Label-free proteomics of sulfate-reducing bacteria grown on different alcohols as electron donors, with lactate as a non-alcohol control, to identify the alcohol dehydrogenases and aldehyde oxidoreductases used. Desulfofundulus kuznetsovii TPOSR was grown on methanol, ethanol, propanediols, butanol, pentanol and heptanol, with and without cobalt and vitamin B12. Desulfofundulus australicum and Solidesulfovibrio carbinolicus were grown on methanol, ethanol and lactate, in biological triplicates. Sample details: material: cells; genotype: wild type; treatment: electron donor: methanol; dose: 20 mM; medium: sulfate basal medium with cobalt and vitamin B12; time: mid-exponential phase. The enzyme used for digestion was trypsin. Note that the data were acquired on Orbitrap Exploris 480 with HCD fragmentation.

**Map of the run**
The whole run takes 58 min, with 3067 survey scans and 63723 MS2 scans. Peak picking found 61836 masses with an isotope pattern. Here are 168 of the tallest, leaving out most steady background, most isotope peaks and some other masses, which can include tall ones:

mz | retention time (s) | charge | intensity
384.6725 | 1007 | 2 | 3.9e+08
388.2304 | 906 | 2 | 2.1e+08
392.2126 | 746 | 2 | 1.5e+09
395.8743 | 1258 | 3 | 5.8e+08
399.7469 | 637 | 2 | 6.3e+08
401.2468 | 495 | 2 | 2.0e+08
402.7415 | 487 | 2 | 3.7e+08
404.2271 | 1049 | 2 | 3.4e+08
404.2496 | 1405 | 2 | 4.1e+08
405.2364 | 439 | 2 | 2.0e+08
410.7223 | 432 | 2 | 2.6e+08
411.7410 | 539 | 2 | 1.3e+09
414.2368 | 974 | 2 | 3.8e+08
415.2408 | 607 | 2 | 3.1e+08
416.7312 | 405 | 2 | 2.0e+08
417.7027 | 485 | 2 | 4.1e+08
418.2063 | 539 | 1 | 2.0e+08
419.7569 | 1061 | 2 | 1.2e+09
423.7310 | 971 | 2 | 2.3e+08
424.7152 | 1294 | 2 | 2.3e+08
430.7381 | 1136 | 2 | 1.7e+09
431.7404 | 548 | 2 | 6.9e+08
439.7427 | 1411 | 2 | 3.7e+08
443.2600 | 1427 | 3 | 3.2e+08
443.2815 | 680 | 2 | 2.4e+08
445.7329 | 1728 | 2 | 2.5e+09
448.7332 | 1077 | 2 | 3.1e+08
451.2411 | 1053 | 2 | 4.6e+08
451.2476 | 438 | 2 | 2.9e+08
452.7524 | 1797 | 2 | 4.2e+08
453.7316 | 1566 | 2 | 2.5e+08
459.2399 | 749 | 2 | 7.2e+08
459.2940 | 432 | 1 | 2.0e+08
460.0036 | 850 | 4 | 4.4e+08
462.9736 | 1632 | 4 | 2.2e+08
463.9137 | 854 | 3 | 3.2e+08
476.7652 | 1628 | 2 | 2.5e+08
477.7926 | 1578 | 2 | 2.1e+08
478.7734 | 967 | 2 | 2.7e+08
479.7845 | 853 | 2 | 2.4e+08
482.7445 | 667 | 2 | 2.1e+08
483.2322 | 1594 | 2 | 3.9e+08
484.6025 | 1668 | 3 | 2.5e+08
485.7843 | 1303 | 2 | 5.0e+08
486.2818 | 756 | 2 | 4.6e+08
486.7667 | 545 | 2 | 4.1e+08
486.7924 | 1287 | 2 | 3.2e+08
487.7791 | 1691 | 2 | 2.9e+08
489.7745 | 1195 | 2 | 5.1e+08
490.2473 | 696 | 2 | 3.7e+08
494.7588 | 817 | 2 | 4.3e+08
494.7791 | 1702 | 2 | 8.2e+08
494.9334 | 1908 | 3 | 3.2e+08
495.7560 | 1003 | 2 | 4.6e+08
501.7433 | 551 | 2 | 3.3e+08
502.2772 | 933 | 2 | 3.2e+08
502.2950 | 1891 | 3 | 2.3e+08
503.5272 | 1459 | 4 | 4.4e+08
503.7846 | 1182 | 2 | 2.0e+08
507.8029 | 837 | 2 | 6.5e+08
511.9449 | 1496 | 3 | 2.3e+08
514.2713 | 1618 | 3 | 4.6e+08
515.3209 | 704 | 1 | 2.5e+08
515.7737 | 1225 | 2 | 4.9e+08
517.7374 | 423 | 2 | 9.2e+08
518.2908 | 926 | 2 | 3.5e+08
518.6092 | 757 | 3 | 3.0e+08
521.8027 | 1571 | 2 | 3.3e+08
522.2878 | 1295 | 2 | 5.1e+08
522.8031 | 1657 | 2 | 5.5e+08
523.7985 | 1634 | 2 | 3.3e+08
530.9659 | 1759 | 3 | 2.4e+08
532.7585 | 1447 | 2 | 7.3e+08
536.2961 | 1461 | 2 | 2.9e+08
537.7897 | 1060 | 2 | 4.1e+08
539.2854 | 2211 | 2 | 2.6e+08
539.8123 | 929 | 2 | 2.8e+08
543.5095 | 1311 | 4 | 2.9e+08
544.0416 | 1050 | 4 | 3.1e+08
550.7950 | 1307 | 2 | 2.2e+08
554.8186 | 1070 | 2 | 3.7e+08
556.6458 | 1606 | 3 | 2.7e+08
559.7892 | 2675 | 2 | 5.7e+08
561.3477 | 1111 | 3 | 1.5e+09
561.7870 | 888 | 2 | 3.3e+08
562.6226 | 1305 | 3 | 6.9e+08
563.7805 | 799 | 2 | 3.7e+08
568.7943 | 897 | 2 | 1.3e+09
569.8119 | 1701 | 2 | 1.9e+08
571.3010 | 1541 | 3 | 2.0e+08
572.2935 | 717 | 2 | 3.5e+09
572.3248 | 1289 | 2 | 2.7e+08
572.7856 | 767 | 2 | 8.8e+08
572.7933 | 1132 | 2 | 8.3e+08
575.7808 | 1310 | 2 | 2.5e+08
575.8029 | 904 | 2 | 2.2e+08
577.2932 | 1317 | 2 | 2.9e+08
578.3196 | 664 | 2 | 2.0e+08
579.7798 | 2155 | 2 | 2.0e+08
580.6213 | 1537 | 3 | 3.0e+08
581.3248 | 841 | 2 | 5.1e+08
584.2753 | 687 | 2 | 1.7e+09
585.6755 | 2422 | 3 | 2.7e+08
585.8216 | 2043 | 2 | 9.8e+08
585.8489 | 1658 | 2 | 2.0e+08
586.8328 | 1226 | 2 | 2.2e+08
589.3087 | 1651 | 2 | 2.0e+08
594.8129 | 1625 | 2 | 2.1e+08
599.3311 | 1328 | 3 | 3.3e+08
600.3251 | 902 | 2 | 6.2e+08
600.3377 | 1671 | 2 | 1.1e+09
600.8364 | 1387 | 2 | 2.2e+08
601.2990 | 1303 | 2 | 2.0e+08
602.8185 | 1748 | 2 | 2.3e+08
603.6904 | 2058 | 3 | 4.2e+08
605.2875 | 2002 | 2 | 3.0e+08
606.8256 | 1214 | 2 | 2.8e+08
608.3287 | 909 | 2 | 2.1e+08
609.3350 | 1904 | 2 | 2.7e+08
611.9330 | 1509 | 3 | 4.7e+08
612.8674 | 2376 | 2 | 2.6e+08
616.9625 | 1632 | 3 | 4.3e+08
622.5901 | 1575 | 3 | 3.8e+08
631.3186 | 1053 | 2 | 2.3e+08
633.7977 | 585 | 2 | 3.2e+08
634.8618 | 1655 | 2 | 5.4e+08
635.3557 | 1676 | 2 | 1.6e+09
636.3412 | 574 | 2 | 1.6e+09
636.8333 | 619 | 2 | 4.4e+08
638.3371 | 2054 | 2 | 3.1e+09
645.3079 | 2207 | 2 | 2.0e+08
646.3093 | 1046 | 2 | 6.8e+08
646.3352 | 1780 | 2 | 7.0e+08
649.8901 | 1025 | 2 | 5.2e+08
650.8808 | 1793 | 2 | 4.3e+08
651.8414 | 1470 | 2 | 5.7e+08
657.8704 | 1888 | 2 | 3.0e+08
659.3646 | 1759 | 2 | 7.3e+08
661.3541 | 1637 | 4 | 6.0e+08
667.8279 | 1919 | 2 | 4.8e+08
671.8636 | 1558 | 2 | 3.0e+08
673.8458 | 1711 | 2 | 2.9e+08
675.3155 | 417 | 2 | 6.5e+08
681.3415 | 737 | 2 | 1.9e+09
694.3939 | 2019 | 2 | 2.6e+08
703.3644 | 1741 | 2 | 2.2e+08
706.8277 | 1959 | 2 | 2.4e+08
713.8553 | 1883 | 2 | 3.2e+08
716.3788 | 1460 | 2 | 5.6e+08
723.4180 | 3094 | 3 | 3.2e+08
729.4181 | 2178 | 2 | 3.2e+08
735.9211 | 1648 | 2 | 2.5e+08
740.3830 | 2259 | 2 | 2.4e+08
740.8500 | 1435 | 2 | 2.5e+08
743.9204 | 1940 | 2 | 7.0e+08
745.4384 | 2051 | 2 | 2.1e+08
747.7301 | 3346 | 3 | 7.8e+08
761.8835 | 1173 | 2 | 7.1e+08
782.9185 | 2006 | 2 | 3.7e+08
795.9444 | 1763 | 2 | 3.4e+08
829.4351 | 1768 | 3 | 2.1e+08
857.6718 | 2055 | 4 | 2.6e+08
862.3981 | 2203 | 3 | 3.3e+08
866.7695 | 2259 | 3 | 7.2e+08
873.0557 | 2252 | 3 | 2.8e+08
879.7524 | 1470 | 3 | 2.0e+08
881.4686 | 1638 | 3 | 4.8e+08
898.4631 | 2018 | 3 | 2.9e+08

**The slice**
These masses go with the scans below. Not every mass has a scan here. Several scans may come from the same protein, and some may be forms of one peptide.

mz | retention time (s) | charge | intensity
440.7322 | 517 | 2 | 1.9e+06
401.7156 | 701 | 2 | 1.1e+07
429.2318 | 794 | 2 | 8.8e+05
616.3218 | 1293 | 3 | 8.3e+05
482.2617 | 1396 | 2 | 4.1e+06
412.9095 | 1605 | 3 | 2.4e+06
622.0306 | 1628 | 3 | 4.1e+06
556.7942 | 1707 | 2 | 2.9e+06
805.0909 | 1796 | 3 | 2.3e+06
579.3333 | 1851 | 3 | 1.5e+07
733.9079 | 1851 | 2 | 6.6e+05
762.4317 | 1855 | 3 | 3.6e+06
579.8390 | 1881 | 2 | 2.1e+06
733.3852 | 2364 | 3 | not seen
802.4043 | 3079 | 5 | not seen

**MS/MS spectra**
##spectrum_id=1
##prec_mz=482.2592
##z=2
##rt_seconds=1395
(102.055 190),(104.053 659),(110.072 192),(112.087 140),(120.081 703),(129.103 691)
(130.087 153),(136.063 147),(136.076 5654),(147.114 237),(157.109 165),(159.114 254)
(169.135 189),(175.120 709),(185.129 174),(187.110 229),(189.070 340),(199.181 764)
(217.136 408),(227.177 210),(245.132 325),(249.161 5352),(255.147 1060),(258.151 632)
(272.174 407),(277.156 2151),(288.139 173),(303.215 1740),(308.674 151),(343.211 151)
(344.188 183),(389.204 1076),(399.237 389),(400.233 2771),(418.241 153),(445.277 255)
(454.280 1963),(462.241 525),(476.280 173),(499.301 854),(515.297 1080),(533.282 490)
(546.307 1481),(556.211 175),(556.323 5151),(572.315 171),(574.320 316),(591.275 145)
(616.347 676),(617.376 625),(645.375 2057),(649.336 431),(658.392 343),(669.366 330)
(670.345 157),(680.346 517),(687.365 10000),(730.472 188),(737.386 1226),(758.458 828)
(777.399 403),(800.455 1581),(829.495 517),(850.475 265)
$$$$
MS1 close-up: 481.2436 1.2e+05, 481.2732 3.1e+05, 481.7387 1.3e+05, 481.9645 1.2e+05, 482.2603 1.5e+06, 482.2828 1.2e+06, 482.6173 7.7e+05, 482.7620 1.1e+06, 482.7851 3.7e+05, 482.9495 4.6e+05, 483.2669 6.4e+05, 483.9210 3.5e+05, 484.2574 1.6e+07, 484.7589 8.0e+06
Explained peaks:
175.120  y(1) +R
272.174  y(2) +P
343.211  y(3) +A
400.233  y(4) +G
499.301  y(5) +V
556.323  y(6) +G
687.365  y(7) +M
344.188  y(7) 2+
800.455  y(8) +L
277.156  b(2) +YL
157.109  y(1)-H2O
255.147  y(2)-NH3
249.161  a(2)
189.070  int. MG
217.136  int. LM-CO
245.132  int. LM
288.139  int. MGV
104.053  Imm-M
112.087  Imm-R-NH3
136.076  Imm-Y
Suggested sequence: YLMGVGAPR
Confidence in the match: high
Alternatives: none close
Source protein: Queuine tRNA-ribosyltransferase (tgt, A0A4P6HKG4, Solidesulfovibrio carbinolicus)
Another precursor seems to contribute: RLEFVLATPDKR [z=3] - y(2) 303.215, b(3) 399.237, y(3) 418.241, y(4) 515.297, b(4) 546.307, y(5) 616.347, b(5) 645.375, b(6) 758.458, b(7) 829.495

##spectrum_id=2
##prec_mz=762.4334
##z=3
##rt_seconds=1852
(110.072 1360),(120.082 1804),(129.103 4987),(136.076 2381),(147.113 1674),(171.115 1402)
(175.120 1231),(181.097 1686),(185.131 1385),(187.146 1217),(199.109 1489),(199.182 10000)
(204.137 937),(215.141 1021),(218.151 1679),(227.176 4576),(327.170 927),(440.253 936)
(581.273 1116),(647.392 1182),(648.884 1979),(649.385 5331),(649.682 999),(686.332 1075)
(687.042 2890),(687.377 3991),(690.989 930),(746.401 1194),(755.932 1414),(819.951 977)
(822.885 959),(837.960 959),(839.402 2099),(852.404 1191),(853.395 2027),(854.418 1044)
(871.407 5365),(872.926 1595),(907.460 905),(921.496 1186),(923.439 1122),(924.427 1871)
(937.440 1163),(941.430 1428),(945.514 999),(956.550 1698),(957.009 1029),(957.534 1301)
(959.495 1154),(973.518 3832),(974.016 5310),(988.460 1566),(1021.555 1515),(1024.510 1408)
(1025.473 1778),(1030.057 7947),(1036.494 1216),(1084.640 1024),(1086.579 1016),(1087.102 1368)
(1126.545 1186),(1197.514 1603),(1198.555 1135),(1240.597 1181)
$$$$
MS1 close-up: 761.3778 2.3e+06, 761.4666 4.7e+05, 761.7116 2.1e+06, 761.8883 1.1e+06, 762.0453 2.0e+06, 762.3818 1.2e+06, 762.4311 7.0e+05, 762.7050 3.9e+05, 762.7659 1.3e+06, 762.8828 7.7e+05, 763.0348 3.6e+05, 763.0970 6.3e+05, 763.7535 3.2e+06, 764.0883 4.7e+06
Explained peaks:
147.113  y(1) +K
218.151  y(2) +A
755.932  y(13) 2+
973.518  y(17) 2+
1030.057  y(18) 2+ +L
687.042  y(18) 3+
227.176  b(2) +II
129.103  y(1)-H2O
199.182  a(2)
110.072  Imm-H
136.076  Imm-Y
687.377  y(18) 3+ isotope
974.016  y(17) 2+ isotope
Suggested sequence: IILGNTYHLYLRPGDELVAK
Confidence in the match: fairly high
Alternatives: none close
Source protein: Queuine tRNA-ribosyltransferase (tgt, A0A4P6HKG4, Solidesulfovibrio carbinolicus)

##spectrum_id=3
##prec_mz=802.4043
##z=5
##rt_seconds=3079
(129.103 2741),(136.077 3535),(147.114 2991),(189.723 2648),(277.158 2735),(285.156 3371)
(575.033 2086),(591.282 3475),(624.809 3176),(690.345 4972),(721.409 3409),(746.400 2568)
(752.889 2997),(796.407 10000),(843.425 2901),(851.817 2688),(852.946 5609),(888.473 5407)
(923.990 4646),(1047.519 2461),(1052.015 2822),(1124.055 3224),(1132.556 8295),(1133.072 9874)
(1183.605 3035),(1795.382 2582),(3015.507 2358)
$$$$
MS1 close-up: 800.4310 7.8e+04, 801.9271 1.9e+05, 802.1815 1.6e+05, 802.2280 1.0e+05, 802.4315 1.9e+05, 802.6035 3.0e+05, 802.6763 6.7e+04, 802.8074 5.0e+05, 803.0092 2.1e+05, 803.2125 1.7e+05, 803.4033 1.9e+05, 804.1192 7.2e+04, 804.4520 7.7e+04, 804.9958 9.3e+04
Explained peaks:
147.114  y(1) +K
721.409  y(5)
752.889  y(12) 2+
796.407  y(13) 2+ +S
852.946  y(14) 2+ +L
888.473  y(15) 2+ +A
923.990  y(16) 2+ +A
1132.556  y(21) 2+
1795.382  y(35) 2+
277.158  b(2) +IY
591.282  b(6)
690.345  b(7) +V
129.103  y(1)-H2O
1124.055  y(21)-NH3 2+
285.156  int. VNA
136.077  Imm-Y
Suggested sequence: IYAAGDVTGGSQQIVNAVGDGSTAALSAFEDIAHPYWKK
Confidence in the match: fairly high
Alternatives: none close
Source protein: Thioredoxin reductase (C3Y92_14245, A0A4P6HQA0, Solidesulfovibrio carbinolicus)

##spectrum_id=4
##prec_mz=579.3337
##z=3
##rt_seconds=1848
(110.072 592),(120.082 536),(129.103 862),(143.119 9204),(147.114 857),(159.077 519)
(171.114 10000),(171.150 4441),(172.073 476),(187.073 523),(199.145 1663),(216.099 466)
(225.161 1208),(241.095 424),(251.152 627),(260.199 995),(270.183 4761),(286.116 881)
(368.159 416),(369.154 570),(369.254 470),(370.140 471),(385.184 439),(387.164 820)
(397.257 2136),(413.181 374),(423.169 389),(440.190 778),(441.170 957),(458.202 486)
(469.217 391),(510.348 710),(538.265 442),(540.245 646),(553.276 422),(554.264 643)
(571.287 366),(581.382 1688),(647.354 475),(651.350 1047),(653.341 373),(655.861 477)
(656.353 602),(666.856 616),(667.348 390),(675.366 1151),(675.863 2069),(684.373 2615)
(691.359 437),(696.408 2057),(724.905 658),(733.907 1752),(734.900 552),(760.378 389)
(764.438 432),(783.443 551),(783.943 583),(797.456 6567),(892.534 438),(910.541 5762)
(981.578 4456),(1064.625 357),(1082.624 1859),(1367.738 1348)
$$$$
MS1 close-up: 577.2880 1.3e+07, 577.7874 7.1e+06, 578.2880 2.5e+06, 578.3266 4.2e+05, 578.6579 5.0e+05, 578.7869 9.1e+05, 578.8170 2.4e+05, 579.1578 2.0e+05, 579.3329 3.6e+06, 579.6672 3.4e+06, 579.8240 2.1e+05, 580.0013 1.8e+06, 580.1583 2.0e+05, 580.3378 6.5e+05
Explained peaks:
147.114  y(1) +K
260.199  y(2) +L
397.257  y(3) +H
510.348  y(4) +L
581.382  y(5) +A
696.408  y(6) +D
797.456  y(7) +T
910.541  y(8) +L
981.578  y(9) +A
1082.624  y(10) +T
655.861  y(13) 2+ +GGN
1367.738  y(14) +G
684.373  y(14) 2+
733.907  y(15) 2+ +V
783.443  y(16) 2+ +V
171.114  b(2) +AV
270.183  b(3) +V
369.254  b(4) +V
129.103  y(1)-H2O
892.534  y(8)-H2O
1064.625  y(10)-H2O
647.354  y(13)-NH3 2+
675.366  y(14)-H2O 2+
675.863  y(14)-NH3 2+
724.905  y(15)-H2O 2+
143.119  a(2)
159.077  int. DA-CO
171.150  int. VV-CO
172.073  int. GN
187.073  int. DA
199.145  int. VV
216.099  int. NT
251.152  int. LH
286.116  int. GGGN
110.072  Imm-H
783.943  y(16) 2+ isotope
Suggested sequence: AVVVGGGNTALTDALHLK
Confidence in the match: high
Alternatives: none close
Source protein: Thioredoxin reductase (C3Y92_14245, A0A4P6HQA0, Solidesulfovibrio carbinolicus)

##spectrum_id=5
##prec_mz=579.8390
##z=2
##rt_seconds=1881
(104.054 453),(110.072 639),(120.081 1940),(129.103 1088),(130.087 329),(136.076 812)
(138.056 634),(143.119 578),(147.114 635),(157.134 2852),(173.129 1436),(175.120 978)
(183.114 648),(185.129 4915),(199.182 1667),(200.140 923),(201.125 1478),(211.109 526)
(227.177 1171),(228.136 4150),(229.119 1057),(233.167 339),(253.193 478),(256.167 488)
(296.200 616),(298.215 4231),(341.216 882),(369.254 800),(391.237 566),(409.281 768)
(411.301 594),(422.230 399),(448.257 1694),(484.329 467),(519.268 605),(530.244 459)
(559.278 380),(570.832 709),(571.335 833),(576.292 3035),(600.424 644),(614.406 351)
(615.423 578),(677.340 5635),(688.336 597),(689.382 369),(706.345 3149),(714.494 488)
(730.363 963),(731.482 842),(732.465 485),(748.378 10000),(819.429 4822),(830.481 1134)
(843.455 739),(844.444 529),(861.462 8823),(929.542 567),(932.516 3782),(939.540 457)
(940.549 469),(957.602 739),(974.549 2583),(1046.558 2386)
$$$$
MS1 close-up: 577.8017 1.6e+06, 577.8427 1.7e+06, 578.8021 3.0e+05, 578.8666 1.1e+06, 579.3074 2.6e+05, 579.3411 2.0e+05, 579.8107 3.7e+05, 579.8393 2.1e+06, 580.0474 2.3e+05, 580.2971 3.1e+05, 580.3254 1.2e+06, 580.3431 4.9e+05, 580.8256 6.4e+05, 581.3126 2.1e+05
Explained peaks:
175.120  y(1) +R
519.268  y(4) +ASW
576.292  y(5) +G
677.340  y(6) +T
748.378  y(7) +A
861.462  y(8) +L
974.549  y(9) +I
185.129  b(2) +AL
298.215  b(3) +I
411.301  b(4) +L
730.363  y(7)-H2O
843.455  y(8)-H2O
422.230  y(8)-H2O 2+
157.134  a(2)
570.832  precursor-H2O 2+
199.182  int. LI-CO
227.177  int. LI
571.335  precursor-H2O 2+ isotope
Suggested sequence: ALILATGASWR
Confidence in the match: high
Alternatives: none close
Source protein: Thioredoxin reductase (C3Y92_14245, A0A4P6HQA0, Solidesulfovibrio carbinolicus)

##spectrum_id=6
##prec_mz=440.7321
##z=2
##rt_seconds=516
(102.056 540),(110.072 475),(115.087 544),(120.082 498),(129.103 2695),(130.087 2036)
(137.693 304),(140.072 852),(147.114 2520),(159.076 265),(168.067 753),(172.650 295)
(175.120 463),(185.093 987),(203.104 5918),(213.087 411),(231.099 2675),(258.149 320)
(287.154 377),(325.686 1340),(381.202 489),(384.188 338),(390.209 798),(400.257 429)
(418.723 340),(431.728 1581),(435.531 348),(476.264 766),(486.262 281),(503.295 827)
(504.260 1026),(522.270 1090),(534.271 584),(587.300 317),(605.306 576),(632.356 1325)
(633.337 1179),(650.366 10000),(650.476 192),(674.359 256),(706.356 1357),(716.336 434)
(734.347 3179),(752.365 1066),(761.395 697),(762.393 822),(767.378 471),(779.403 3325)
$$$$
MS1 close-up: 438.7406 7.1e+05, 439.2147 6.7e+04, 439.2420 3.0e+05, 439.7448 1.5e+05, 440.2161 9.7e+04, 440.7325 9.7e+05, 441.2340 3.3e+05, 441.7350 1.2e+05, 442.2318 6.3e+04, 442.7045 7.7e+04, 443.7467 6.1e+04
Explained peaks:
147.114  y(1) +K
503.295  y(4) +RAE
650.366  y(5) +F
325.686  y(5) 2+
779.403  y(6) +E
390.209  y(6) 2+
231.099  b(2) +TE
534.271  b(4) +FR
605.306  b(5) +A
734.347  b(6) +E
129.103  y(1)-H2O
130.087  y(1)-NH3
258.149  y(2)-H2O
486.262  y(4)-NH3
632.356  y(5)-H2O
633.337  y(5)-NH3
761.395  y(6)-H2O
762.393  y(6)-NH3
381.202  y(6)-H2O 2+
213.087  b(2)-H2O
587.300  b(5)-H2O
716.336  b(6)-H2O
203.104  a(2)
706.356  a(6)
431.728  precursor-H2O 2+
504.260  int. EFRA
102.056  Imm-E
120.082  Imm-F
Suggested sequence: TEFRAEK
Confidence in the match: high
Alternatives: none close
Source protein: Thioredoxin reductase (C3Y92_14245, A0A4P6HQA0, Solidesulfovibrio carbinolicus)

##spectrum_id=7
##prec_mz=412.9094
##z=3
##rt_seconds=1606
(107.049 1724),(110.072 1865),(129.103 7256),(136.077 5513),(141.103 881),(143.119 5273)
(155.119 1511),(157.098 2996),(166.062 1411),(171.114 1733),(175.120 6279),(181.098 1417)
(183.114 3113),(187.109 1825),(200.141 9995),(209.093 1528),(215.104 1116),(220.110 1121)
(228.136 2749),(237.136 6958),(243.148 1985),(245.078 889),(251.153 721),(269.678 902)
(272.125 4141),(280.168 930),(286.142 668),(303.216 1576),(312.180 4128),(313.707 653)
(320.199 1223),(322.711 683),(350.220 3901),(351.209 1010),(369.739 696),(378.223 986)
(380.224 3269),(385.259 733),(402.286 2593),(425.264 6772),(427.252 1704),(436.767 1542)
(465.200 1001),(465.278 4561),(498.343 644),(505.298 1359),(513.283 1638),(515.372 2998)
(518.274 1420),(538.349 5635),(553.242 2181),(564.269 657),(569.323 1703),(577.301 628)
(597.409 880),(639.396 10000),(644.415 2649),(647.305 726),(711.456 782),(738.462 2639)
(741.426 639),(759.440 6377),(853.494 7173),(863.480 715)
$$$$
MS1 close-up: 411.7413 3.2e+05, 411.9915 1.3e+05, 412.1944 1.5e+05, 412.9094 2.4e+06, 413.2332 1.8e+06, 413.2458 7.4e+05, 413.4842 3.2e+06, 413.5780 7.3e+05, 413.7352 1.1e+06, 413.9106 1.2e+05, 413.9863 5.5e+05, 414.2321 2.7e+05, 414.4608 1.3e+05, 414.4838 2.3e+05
Explained peaks:
175.120  y(1) +R
312.180  y(2) +H
425.264  y(3) +I
538.349  y(4) +L
269.678  y(4) 2+
639.396  y(5) +T
320.199  y(5) 2+
738.462  y(6) +V
369.739  y(6) 2+
853.494  y(7) +D
427.252  y(7) 2+
505.298  y(9) 2+ +GV
228.136  b(2) +NL
200.141  a(2)
272.125  int. GVD
110.072  Imm-H
Suggested sequence: NLGVDVTLIHR
Confidence in the match: high
Alternatives: none close
Source protein: Thioredoxin reductase (C3Y92_14245, A0A4P6HQA0, Solidesulfovibrio carbinolicus)

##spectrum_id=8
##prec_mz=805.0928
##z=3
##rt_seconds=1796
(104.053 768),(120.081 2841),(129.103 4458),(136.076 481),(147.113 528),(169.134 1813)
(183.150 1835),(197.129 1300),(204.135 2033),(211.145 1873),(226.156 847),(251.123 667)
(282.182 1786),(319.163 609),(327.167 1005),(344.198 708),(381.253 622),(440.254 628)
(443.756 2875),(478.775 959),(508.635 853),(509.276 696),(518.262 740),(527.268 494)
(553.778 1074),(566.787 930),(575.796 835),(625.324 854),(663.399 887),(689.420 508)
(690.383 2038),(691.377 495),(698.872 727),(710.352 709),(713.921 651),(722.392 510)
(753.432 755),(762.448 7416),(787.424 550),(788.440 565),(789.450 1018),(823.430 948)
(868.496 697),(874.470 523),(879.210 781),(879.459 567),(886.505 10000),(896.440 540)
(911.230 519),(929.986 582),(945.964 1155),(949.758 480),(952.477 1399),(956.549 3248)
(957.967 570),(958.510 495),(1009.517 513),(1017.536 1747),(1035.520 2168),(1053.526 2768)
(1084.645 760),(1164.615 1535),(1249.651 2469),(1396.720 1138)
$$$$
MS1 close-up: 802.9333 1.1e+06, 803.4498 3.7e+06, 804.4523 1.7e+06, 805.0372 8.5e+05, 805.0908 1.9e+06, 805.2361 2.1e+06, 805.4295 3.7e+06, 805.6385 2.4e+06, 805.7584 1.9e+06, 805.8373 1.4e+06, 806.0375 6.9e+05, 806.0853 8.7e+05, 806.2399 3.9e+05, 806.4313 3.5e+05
Explained peaks:
147.113  y(1) +K
690.383  y(7)
789.450  y(8) +V
886.505  y(9) +P
443.756  y(9) 2+
1017.536  y(10) +M
509.276  y(10) 2+
1164.615  y(11) +F
710.352  b(7)
823.430  b(8) +I
952.477  b(9) +E
1053.526  b(10) +T
527.268  b(10) 2+
575.796  b(11) 2+ +P
1249.651  b(12) +V
625.324  b(12) 2+
1396.720  b(13) +F
698.872  b(13) 2+
129.103  y(1)-H2O
868.496  y(9)-H2O
722.392  y(14)-H2O 2+
197.129  b(2)-H2O
1035.520  b(10)-H2O
518.262  b(10)-H2O 2+
566.787  b(11)-H2O 2+
344.198  int. PVF
104.053  Imm-M
120.081  Imm-F
Suggested sequence: LTTAHGEIETPVFMPVGTQGTVK
Confidence in the match: high
Alternatives: none close
Source protein: Queuine tRNA-ribosyltransferase (tgt, A0A4P6HKG4, Solidesulfovibrio carbinolicus)

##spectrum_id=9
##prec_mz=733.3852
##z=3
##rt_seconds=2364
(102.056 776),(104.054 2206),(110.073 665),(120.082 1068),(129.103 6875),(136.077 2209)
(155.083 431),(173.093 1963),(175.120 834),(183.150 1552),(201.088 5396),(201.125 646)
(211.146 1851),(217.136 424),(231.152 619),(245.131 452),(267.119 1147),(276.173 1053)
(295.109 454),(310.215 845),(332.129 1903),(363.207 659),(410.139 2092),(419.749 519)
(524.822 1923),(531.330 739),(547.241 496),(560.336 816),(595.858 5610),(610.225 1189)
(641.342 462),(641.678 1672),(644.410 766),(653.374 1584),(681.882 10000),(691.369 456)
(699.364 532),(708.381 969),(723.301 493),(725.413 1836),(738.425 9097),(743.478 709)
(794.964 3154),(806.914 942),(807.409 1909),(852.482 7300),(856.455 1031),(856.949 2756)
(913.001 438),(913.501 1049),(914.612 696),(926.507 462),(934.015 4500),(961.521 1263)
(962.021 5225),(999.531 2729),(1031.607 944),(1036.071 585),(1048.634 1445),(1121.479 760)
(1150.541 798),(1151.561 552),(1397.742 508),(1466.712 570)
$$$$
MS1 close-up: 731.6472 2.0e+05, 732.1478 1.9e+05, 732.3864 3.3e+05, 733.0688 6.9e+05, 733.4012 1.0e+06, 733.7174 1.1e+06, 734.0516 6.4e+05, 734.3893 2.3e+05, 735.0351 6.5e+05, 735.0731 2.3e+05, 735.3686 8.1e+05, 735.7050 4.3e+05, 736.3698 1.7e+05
Explained peaks:
175.120  y(1) +R
725.413  y(6)
363.207  y(6) 2+
419.749  y(7) 2+ +L
1048.634  y(9) +PL
524.822  y(9) 2+
560.336  y(10) 2+ +A
595.858  y(11) 2+ +A
653.374  y(12) 2+ +D
681.882  y(13) 2+ +G
738.425  y(14) 2+ +L
794.964  y(15) 2+ +I
852.482  y(16) 2+ +D
934.015  y(17) 2+ +Y
999.531  y(18) 2+ +M
201.088  b(2) +AE
332.129  b(3) +M
610.225  b(5) +YD
723.301  b(6) +I
708.381  y(6)-NH3
1031.607  y(9)-NH3
173.093  a(2)
183.150  int. PL-CO
211.146  int. PL
410.139  int. MYD
102.056  Imm-E
104.054  Imm-M
136.077  Imm-Y
Suggested sequence: AEMYDILGDAAPLLPAERPR
Confidence in the match: high
Alternatives: none close
Source protein: Queuine tRNA-ribosyltransferase (tgt, A0A4P6HKG4, Solidesulfovibrio carbinolicus)

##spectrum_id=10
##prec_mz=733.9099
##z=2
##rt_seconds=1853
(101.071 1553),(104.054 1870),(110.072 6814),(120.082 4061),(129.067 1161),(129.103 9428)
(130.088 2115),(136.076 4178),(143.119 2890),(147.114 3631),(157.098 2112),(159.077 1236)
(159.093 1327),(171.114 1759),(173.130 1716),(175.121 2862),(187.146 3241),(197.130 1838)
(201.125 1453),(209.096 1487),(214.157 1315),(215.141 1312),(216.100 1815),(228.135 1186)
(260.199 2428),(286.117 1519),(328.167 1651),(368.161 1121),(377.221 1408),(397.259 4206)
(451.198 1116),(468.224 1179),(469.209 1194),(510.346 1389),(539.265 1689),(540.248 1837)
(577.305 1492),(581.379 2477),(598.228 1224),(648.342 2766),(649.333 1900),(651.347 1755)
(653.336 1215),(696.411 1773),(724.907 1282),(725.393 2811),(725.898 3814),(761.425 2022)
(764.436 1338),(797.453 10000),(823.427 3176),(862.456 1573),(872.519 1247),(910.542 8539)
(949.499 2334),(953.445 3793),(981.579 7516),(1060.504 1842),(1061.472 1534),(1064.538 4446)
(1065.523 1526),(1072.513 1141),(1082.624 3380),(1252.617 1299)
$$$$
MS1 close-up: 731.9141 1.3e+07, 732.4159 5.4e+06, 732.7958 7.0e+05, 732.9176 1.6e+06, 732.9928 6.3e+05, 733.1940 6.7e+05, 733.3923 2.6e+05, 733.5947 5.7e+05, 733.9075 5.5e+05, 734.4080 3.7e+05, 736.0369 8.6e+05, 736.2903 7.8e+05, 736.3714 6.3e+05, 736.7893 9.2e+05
Against scan 4, the neutral mass is about 269.17 Da lighter. The two peak together, so the shorter may have broken off the longer in the ion source. Recurring here: scan 4's y(3), y(4), y(5), y(6), y(7), y(8), y(9) and y(10).
Explained peaks:
147.114  y(1) +K
260.199  y(2) +L
397.259  y(3) +H
510.346  y(4) +L
581.379  y(5) +A
696.411  y(6) +D
797.453  y(7) +T
910.542  y(8) +L
981.579  y(9) +A
1082.624  y(10) +T
157.098  b(2) +VG
130.088  y(1)-NH3
368.161  b(5)-NH3
468.224  b(6)-H2O
469.209  b(6)-NH3
539.265  b(7)-H2O
540.248  b(7)-NH3
653.336  b(8)-NH3
129.103  a(2)
724.907  precursor-H2O 2+
725.393  precursor-NH3 2+
187.146  int. LT-CO
197.130  int. LT-H2O
215.141  int. LT
216.100  int. NT
286.117  int. GGGN
110.072  Imm-H
725.898  precursor-NH3 2+ isotope
Suggested sequence: VGGGNTALTDALHLK
Confidence in the match: high
Alternatives: none close
Source protein: Thioredoxin reductase (C3Y92_14245, A0A4P6HQA0, Solidesulfovibrio carbinolicus)

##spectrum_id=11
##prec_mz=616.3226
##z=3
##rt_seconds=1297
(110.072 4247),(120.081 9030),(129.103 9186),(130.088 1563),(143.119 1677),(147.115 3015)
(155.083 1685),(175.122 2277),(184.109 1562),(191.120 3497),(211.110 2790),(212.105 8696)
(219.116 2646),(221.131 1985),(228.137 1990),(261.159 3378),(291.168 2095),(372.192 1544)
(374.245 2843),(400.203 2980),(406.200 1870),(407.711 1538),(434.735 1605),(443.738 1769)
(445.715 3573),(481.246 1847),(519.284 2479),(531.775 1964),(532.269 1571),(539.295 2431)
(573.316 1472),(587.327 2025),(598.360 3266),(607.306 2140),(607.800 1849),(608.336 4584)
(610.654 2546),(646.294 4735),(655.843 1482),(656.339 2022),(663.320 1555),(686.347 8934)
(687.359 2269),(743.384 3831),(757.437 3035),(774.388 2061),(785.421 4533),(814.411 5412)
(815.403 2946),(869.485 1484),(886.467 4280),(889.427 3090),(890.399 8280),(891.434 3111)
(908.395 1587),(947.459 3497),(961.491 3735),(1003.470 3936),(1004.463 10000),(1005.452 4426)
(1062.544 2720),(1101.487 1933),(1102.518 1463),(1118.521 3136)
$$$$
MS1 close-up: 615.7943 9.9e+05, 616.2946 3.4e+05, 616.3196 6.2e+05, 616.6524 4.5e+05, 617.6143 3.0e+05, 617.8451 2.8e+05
Explained peaks:
147.115  y(1) +K
291.168  y(3) +GS
406.200  y(4) +D
519.284  y(5) +I
656.339  y(6) +H
743.384  y(7) +S
372.192  y(7) 2+
814.411  y(8) +A
407.711  y(8) 2+
961.491  y(9) +F
481.246  y(9) 2+
1062.544  y(10) +T
531.775  y(10) 2+
686.347  b(6)
785.421  b(7) +V
886.467  b(8) +T
443.738  b(8) 2+
129.103  y(1)-H2O
130.088  y(1)-NH3
434.735  b(8)-H2O 2+
655.843  b(12)-H2O 2+
610.654  precursor-NH3 3+
110.072  Imm-H
120.081  Imm-F
Suggested sequence: RITEEGVTFASHIDGSK
Confidence in the match: fairly high
Alternatives: none close
Source protein: Queuine tRNA-ribosyltransferase (tgt, A0A4P6HKG4, Solidesulfovibrio carbinolicus)

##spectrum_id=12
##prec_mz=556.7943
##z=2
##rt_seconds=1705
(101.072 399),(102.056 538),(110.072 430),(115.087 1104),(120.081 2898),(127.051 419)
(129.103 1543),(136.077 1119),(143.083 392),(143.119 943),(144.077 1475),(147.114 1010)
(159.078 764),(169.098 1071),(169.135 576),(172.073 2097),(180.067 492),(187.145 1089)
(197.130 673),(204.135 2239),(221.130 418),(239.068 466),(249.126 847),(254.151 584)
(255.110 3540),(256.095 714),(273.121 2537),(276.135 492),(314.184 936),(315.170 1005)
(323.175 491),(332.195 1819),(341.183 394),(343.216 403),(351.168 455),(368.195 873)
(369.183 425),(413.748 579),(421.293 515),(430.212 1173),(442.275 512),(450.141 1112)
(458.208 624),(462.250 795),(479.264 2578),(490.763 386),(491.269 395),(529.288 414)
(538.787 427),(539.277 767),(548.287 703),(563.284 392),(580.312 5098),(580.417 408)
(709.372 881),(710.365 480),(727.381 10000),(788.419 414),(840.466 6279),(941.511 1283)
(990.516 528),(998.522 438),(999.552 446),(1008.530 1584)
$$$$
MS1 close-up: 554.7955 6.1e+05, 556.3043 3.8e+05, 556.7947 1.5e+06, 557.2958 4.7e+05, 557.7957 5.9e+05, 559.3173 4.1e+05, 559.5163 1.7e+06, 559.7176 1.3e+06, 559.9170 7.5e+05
Explained peaks:
147.114  y(1) +K
204.135  y(2) +G
332.195  y(3) +Q
479.264  y(4) +F
580.312  y(5) +T
727.381  y(6) +F
840.466  y(7) +L
941.511  y(8) +T
172.073  b(2) +NG
273.121  b(3) +T
129.103  y(1)-H2O
314.184  y(3)-H2O
315.170  y(3)-NH3
563.284  y(5)-NH3
709.372  y(6)-H2O
462.250  y(8)-H2O 2+
490.763  y(9)-H2O 2+
255.110  b(3)-H2O
256.095  b(3)-NH3
368.195  b(4)-H2O
144.077  a(2)
159.078  int. GT
221.130  int. FT-CO
249.126  int. FT
276.135  int. FQ
101.072  Imm-Q
120.081  Imm-F
491.269  y(9)-H2O 2+ isotope
Suggested sequence: NGTLFTFQGK
Confidence in the match: high
Alternatives: none close
Source protein: Queuine tRNA-ribosyltransferase (tgt, A0A4P6HKG4, Solidesulfovibrio carbinolicus)

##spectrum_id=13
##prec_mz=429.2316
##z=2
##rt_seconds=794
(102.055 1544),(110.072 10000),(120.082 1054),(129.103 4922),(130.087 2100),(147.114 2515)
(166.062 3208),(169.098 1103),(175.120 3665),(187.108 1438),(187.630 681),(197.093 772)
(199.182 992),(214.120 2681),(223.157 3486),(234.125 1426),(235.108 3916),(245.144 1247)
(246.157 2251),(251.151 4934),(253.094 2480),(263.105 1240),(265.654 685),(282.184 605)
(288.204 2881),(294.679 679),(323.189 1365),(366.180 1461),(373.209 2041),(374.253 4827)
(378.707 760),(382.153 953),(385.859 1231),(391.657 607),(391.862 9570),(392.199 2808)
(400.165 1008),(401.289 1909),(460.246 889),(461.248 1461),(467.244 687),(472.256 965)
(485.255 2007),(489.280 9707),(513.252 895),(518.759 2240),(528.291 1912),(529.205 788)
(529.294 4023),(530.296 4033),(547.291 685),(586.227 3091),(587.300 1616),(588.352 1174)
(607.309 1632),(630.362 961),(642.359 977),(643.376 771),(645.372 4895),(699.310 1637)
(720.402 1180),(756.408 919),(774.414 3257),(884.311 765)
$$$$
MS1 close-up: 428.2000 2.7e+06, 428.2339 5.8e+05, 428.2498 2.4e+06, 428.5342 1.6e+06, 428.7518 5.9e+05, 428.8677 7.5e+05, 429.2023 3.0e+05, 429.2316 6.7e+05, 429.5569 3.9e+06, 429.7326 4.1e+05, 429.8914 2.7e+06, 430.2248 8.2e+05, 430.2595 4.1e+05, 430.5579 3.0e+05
Explained peaks:
147.114  y(1) +K
373.209  y(3) +PE
460.246  y(4) +S
607.309  y(5) +F
720.402  y(6) +L
251.151  b(2) +HL
485.255  b(4) +FS
129.103  y(1)-H2O
130.087  y(1)-NH3
467.244  b(4)-H2O
234.125  b(4)-H2O 2+
223.157  a(2)
102.055  Imm-E
110.072  Imm-H
120.082  Imm-F
Suggested sequence: HLFSPEK
Confidence in the match: high
Alternatives: none close
Source protein: Queuine tRNA-ribosyltransferase (tgt, A0A4P6HKG4, Solidesulfovibrio carbinolicus)

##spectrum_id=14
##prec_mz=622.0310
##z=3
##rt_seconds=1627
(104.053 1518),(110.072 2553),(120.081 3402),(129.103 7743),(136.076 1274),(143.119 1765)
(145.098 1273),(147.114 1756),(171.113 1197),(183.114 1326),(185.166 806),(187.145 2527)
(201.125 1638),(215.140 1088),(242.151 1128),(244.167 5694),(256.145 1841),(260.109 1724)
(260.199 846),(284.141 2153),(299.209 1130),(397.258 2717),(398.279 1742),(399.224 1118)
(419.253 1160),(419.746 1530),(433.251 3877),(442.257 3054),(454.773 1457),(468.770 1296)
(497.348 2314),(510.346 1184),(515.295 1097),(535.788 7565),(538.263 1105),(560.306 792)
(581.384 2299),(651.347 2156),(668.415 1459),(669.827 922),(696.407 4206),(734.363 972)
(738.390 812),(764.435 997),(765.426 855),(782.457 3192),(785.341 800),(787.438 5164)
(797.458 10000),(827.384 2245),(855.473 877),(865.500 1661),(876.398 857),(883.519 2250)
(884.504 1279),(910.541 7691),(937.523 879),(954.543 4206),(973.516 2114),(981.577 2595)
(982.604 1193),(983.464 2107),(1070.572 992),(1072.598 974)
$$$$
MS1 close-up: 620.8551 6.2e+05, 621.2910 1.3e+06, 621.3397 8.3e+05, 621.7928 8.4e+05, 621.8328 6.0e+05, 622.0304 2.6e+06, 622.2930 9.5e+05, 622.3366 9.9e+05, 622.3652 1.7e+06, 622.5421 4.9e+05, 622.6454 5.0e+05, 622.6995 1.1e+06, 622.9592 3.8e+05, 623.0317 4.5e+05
Compared with scan 4, the neutral mass is about 128.09 Da heavier. The peaks in common include that scan's y(2), y(3), y(4), y(5), y(6), y(7), y(8) and y(9). Moved by the same mass: scan 4's b(2) to 299.209 (b(3) here), b(3) to 398.279 (b(4) here), b(4) to 497.348 (b(5) here).
Explained peaks:
147.114  y(1) +K
260.199  y(2) +L
397.258  y(3) +H
510.346  y(4) +L
581.384  y(5) +A
696.407  y(6) +D
797.458  y(7) +T
910.541  y(8) +L
981.577  y(9) +A
299.209  b(3) +KAV
398.279  b(4) +V
497.348  b(5) +V
668.415  b(8) +GGG
782.457  b(9) +N
442.257  b(10) 2+ +T
954.543  b(11) +A
129.103  y(1)-H2O
183.114  b(2)-NH3
765.426  b(9)-NH3
865.500  b(10)-H2O
433.251  b(10)-H2O 2+
937.523  b(11)-NH3
468.770  b(11)-H2O 2+
143.119  int. AV-CO
171.113  int. AV
187.145  int. LT-CO
215.140  int. LT
110.072  Imm-H
Suggested sequence: KAVVVGGGNTALTDALHLK
Confidence in the match: high
Alternatives: none close
Source protein: Thioredoxin reductase (C3Y92_14245, A0A4P6HQA0, Solidesulfovibrio carbinolicus)
Another precursor seems to contribute: ATPWGAVAVAGDK [z=2] - y(6) 560.306, y(9) 787.438, y(10) 973.516, y(11) 1070.572

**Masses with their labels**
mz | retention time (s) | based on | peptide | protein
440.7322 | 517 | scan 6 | TEFRAEK | Thioredoxin reductase (A0A4P6HQA0)
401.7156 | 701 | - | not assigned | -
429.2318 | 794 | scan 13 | HLFSPEK | tgt
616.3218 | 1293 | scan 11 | RITEEGVTFASHIDGSK | tgt
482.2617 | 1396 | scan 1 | YLMGVGAPR | tgt
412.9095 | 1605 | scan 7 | NLGVDVTLIHR | Thioredoxin reductase (A0A4P6HQA0)
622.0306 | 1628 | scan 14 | KAVVVGGGNTALTDALHLK | Thioredoxin reductase (A0A4P6HQA0)
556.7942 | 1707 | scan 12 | NGTLFTFQGK | tgt
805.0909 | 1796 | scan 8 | LTTAHGEIETPVFMPVGTQGTVK | tgt
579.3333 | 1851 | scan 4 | AVVVGGGNTALTDALHLK | Thioredoxin reductase (A0A4P6HQA0)
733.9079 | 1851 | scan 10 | VGGGNTALTDALHLK | Thioredoxin reductase (A0A4P6HQA0)
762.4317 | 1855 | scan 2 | IILGNTYHLYLRPGDELVAK | tgt
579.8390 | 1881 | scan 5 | ALILATGASWR | Thioredoxin reductase (A0A4P6HQA0)
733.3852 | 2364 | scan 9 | AEMYDILGDAAPLLPAERPR | tgt
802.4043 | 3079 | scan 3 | IYAAGDVTGGSQQIVNAVGDGSTAALSAFEDIAHPYWKK | Thioredoxin reductase (A0A4P6HQA0)

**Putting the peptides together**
- Scans 1, 2, 8, 9, 11, 12 and 13: 7 peptides of Queuine tRNA-ribosyltransferase (tgt, A0A4P6HKG4, Solidesulfovibrio carbinolicus). These scans cover residues 21-43, 57-76, 107-130, 226-254 and 278-287 of its 373 residues.
- Scans 3, 4, 5, 6, 7, 10 and 14: 7 peptides of Thioredoxin reductase (C3Y92_14245, A0A4P6HQA0, Solidesulfovibrio carbinolicus). These scans cover residues 359-369, 399-428, 430-436 and 524-562 of its 566 residues.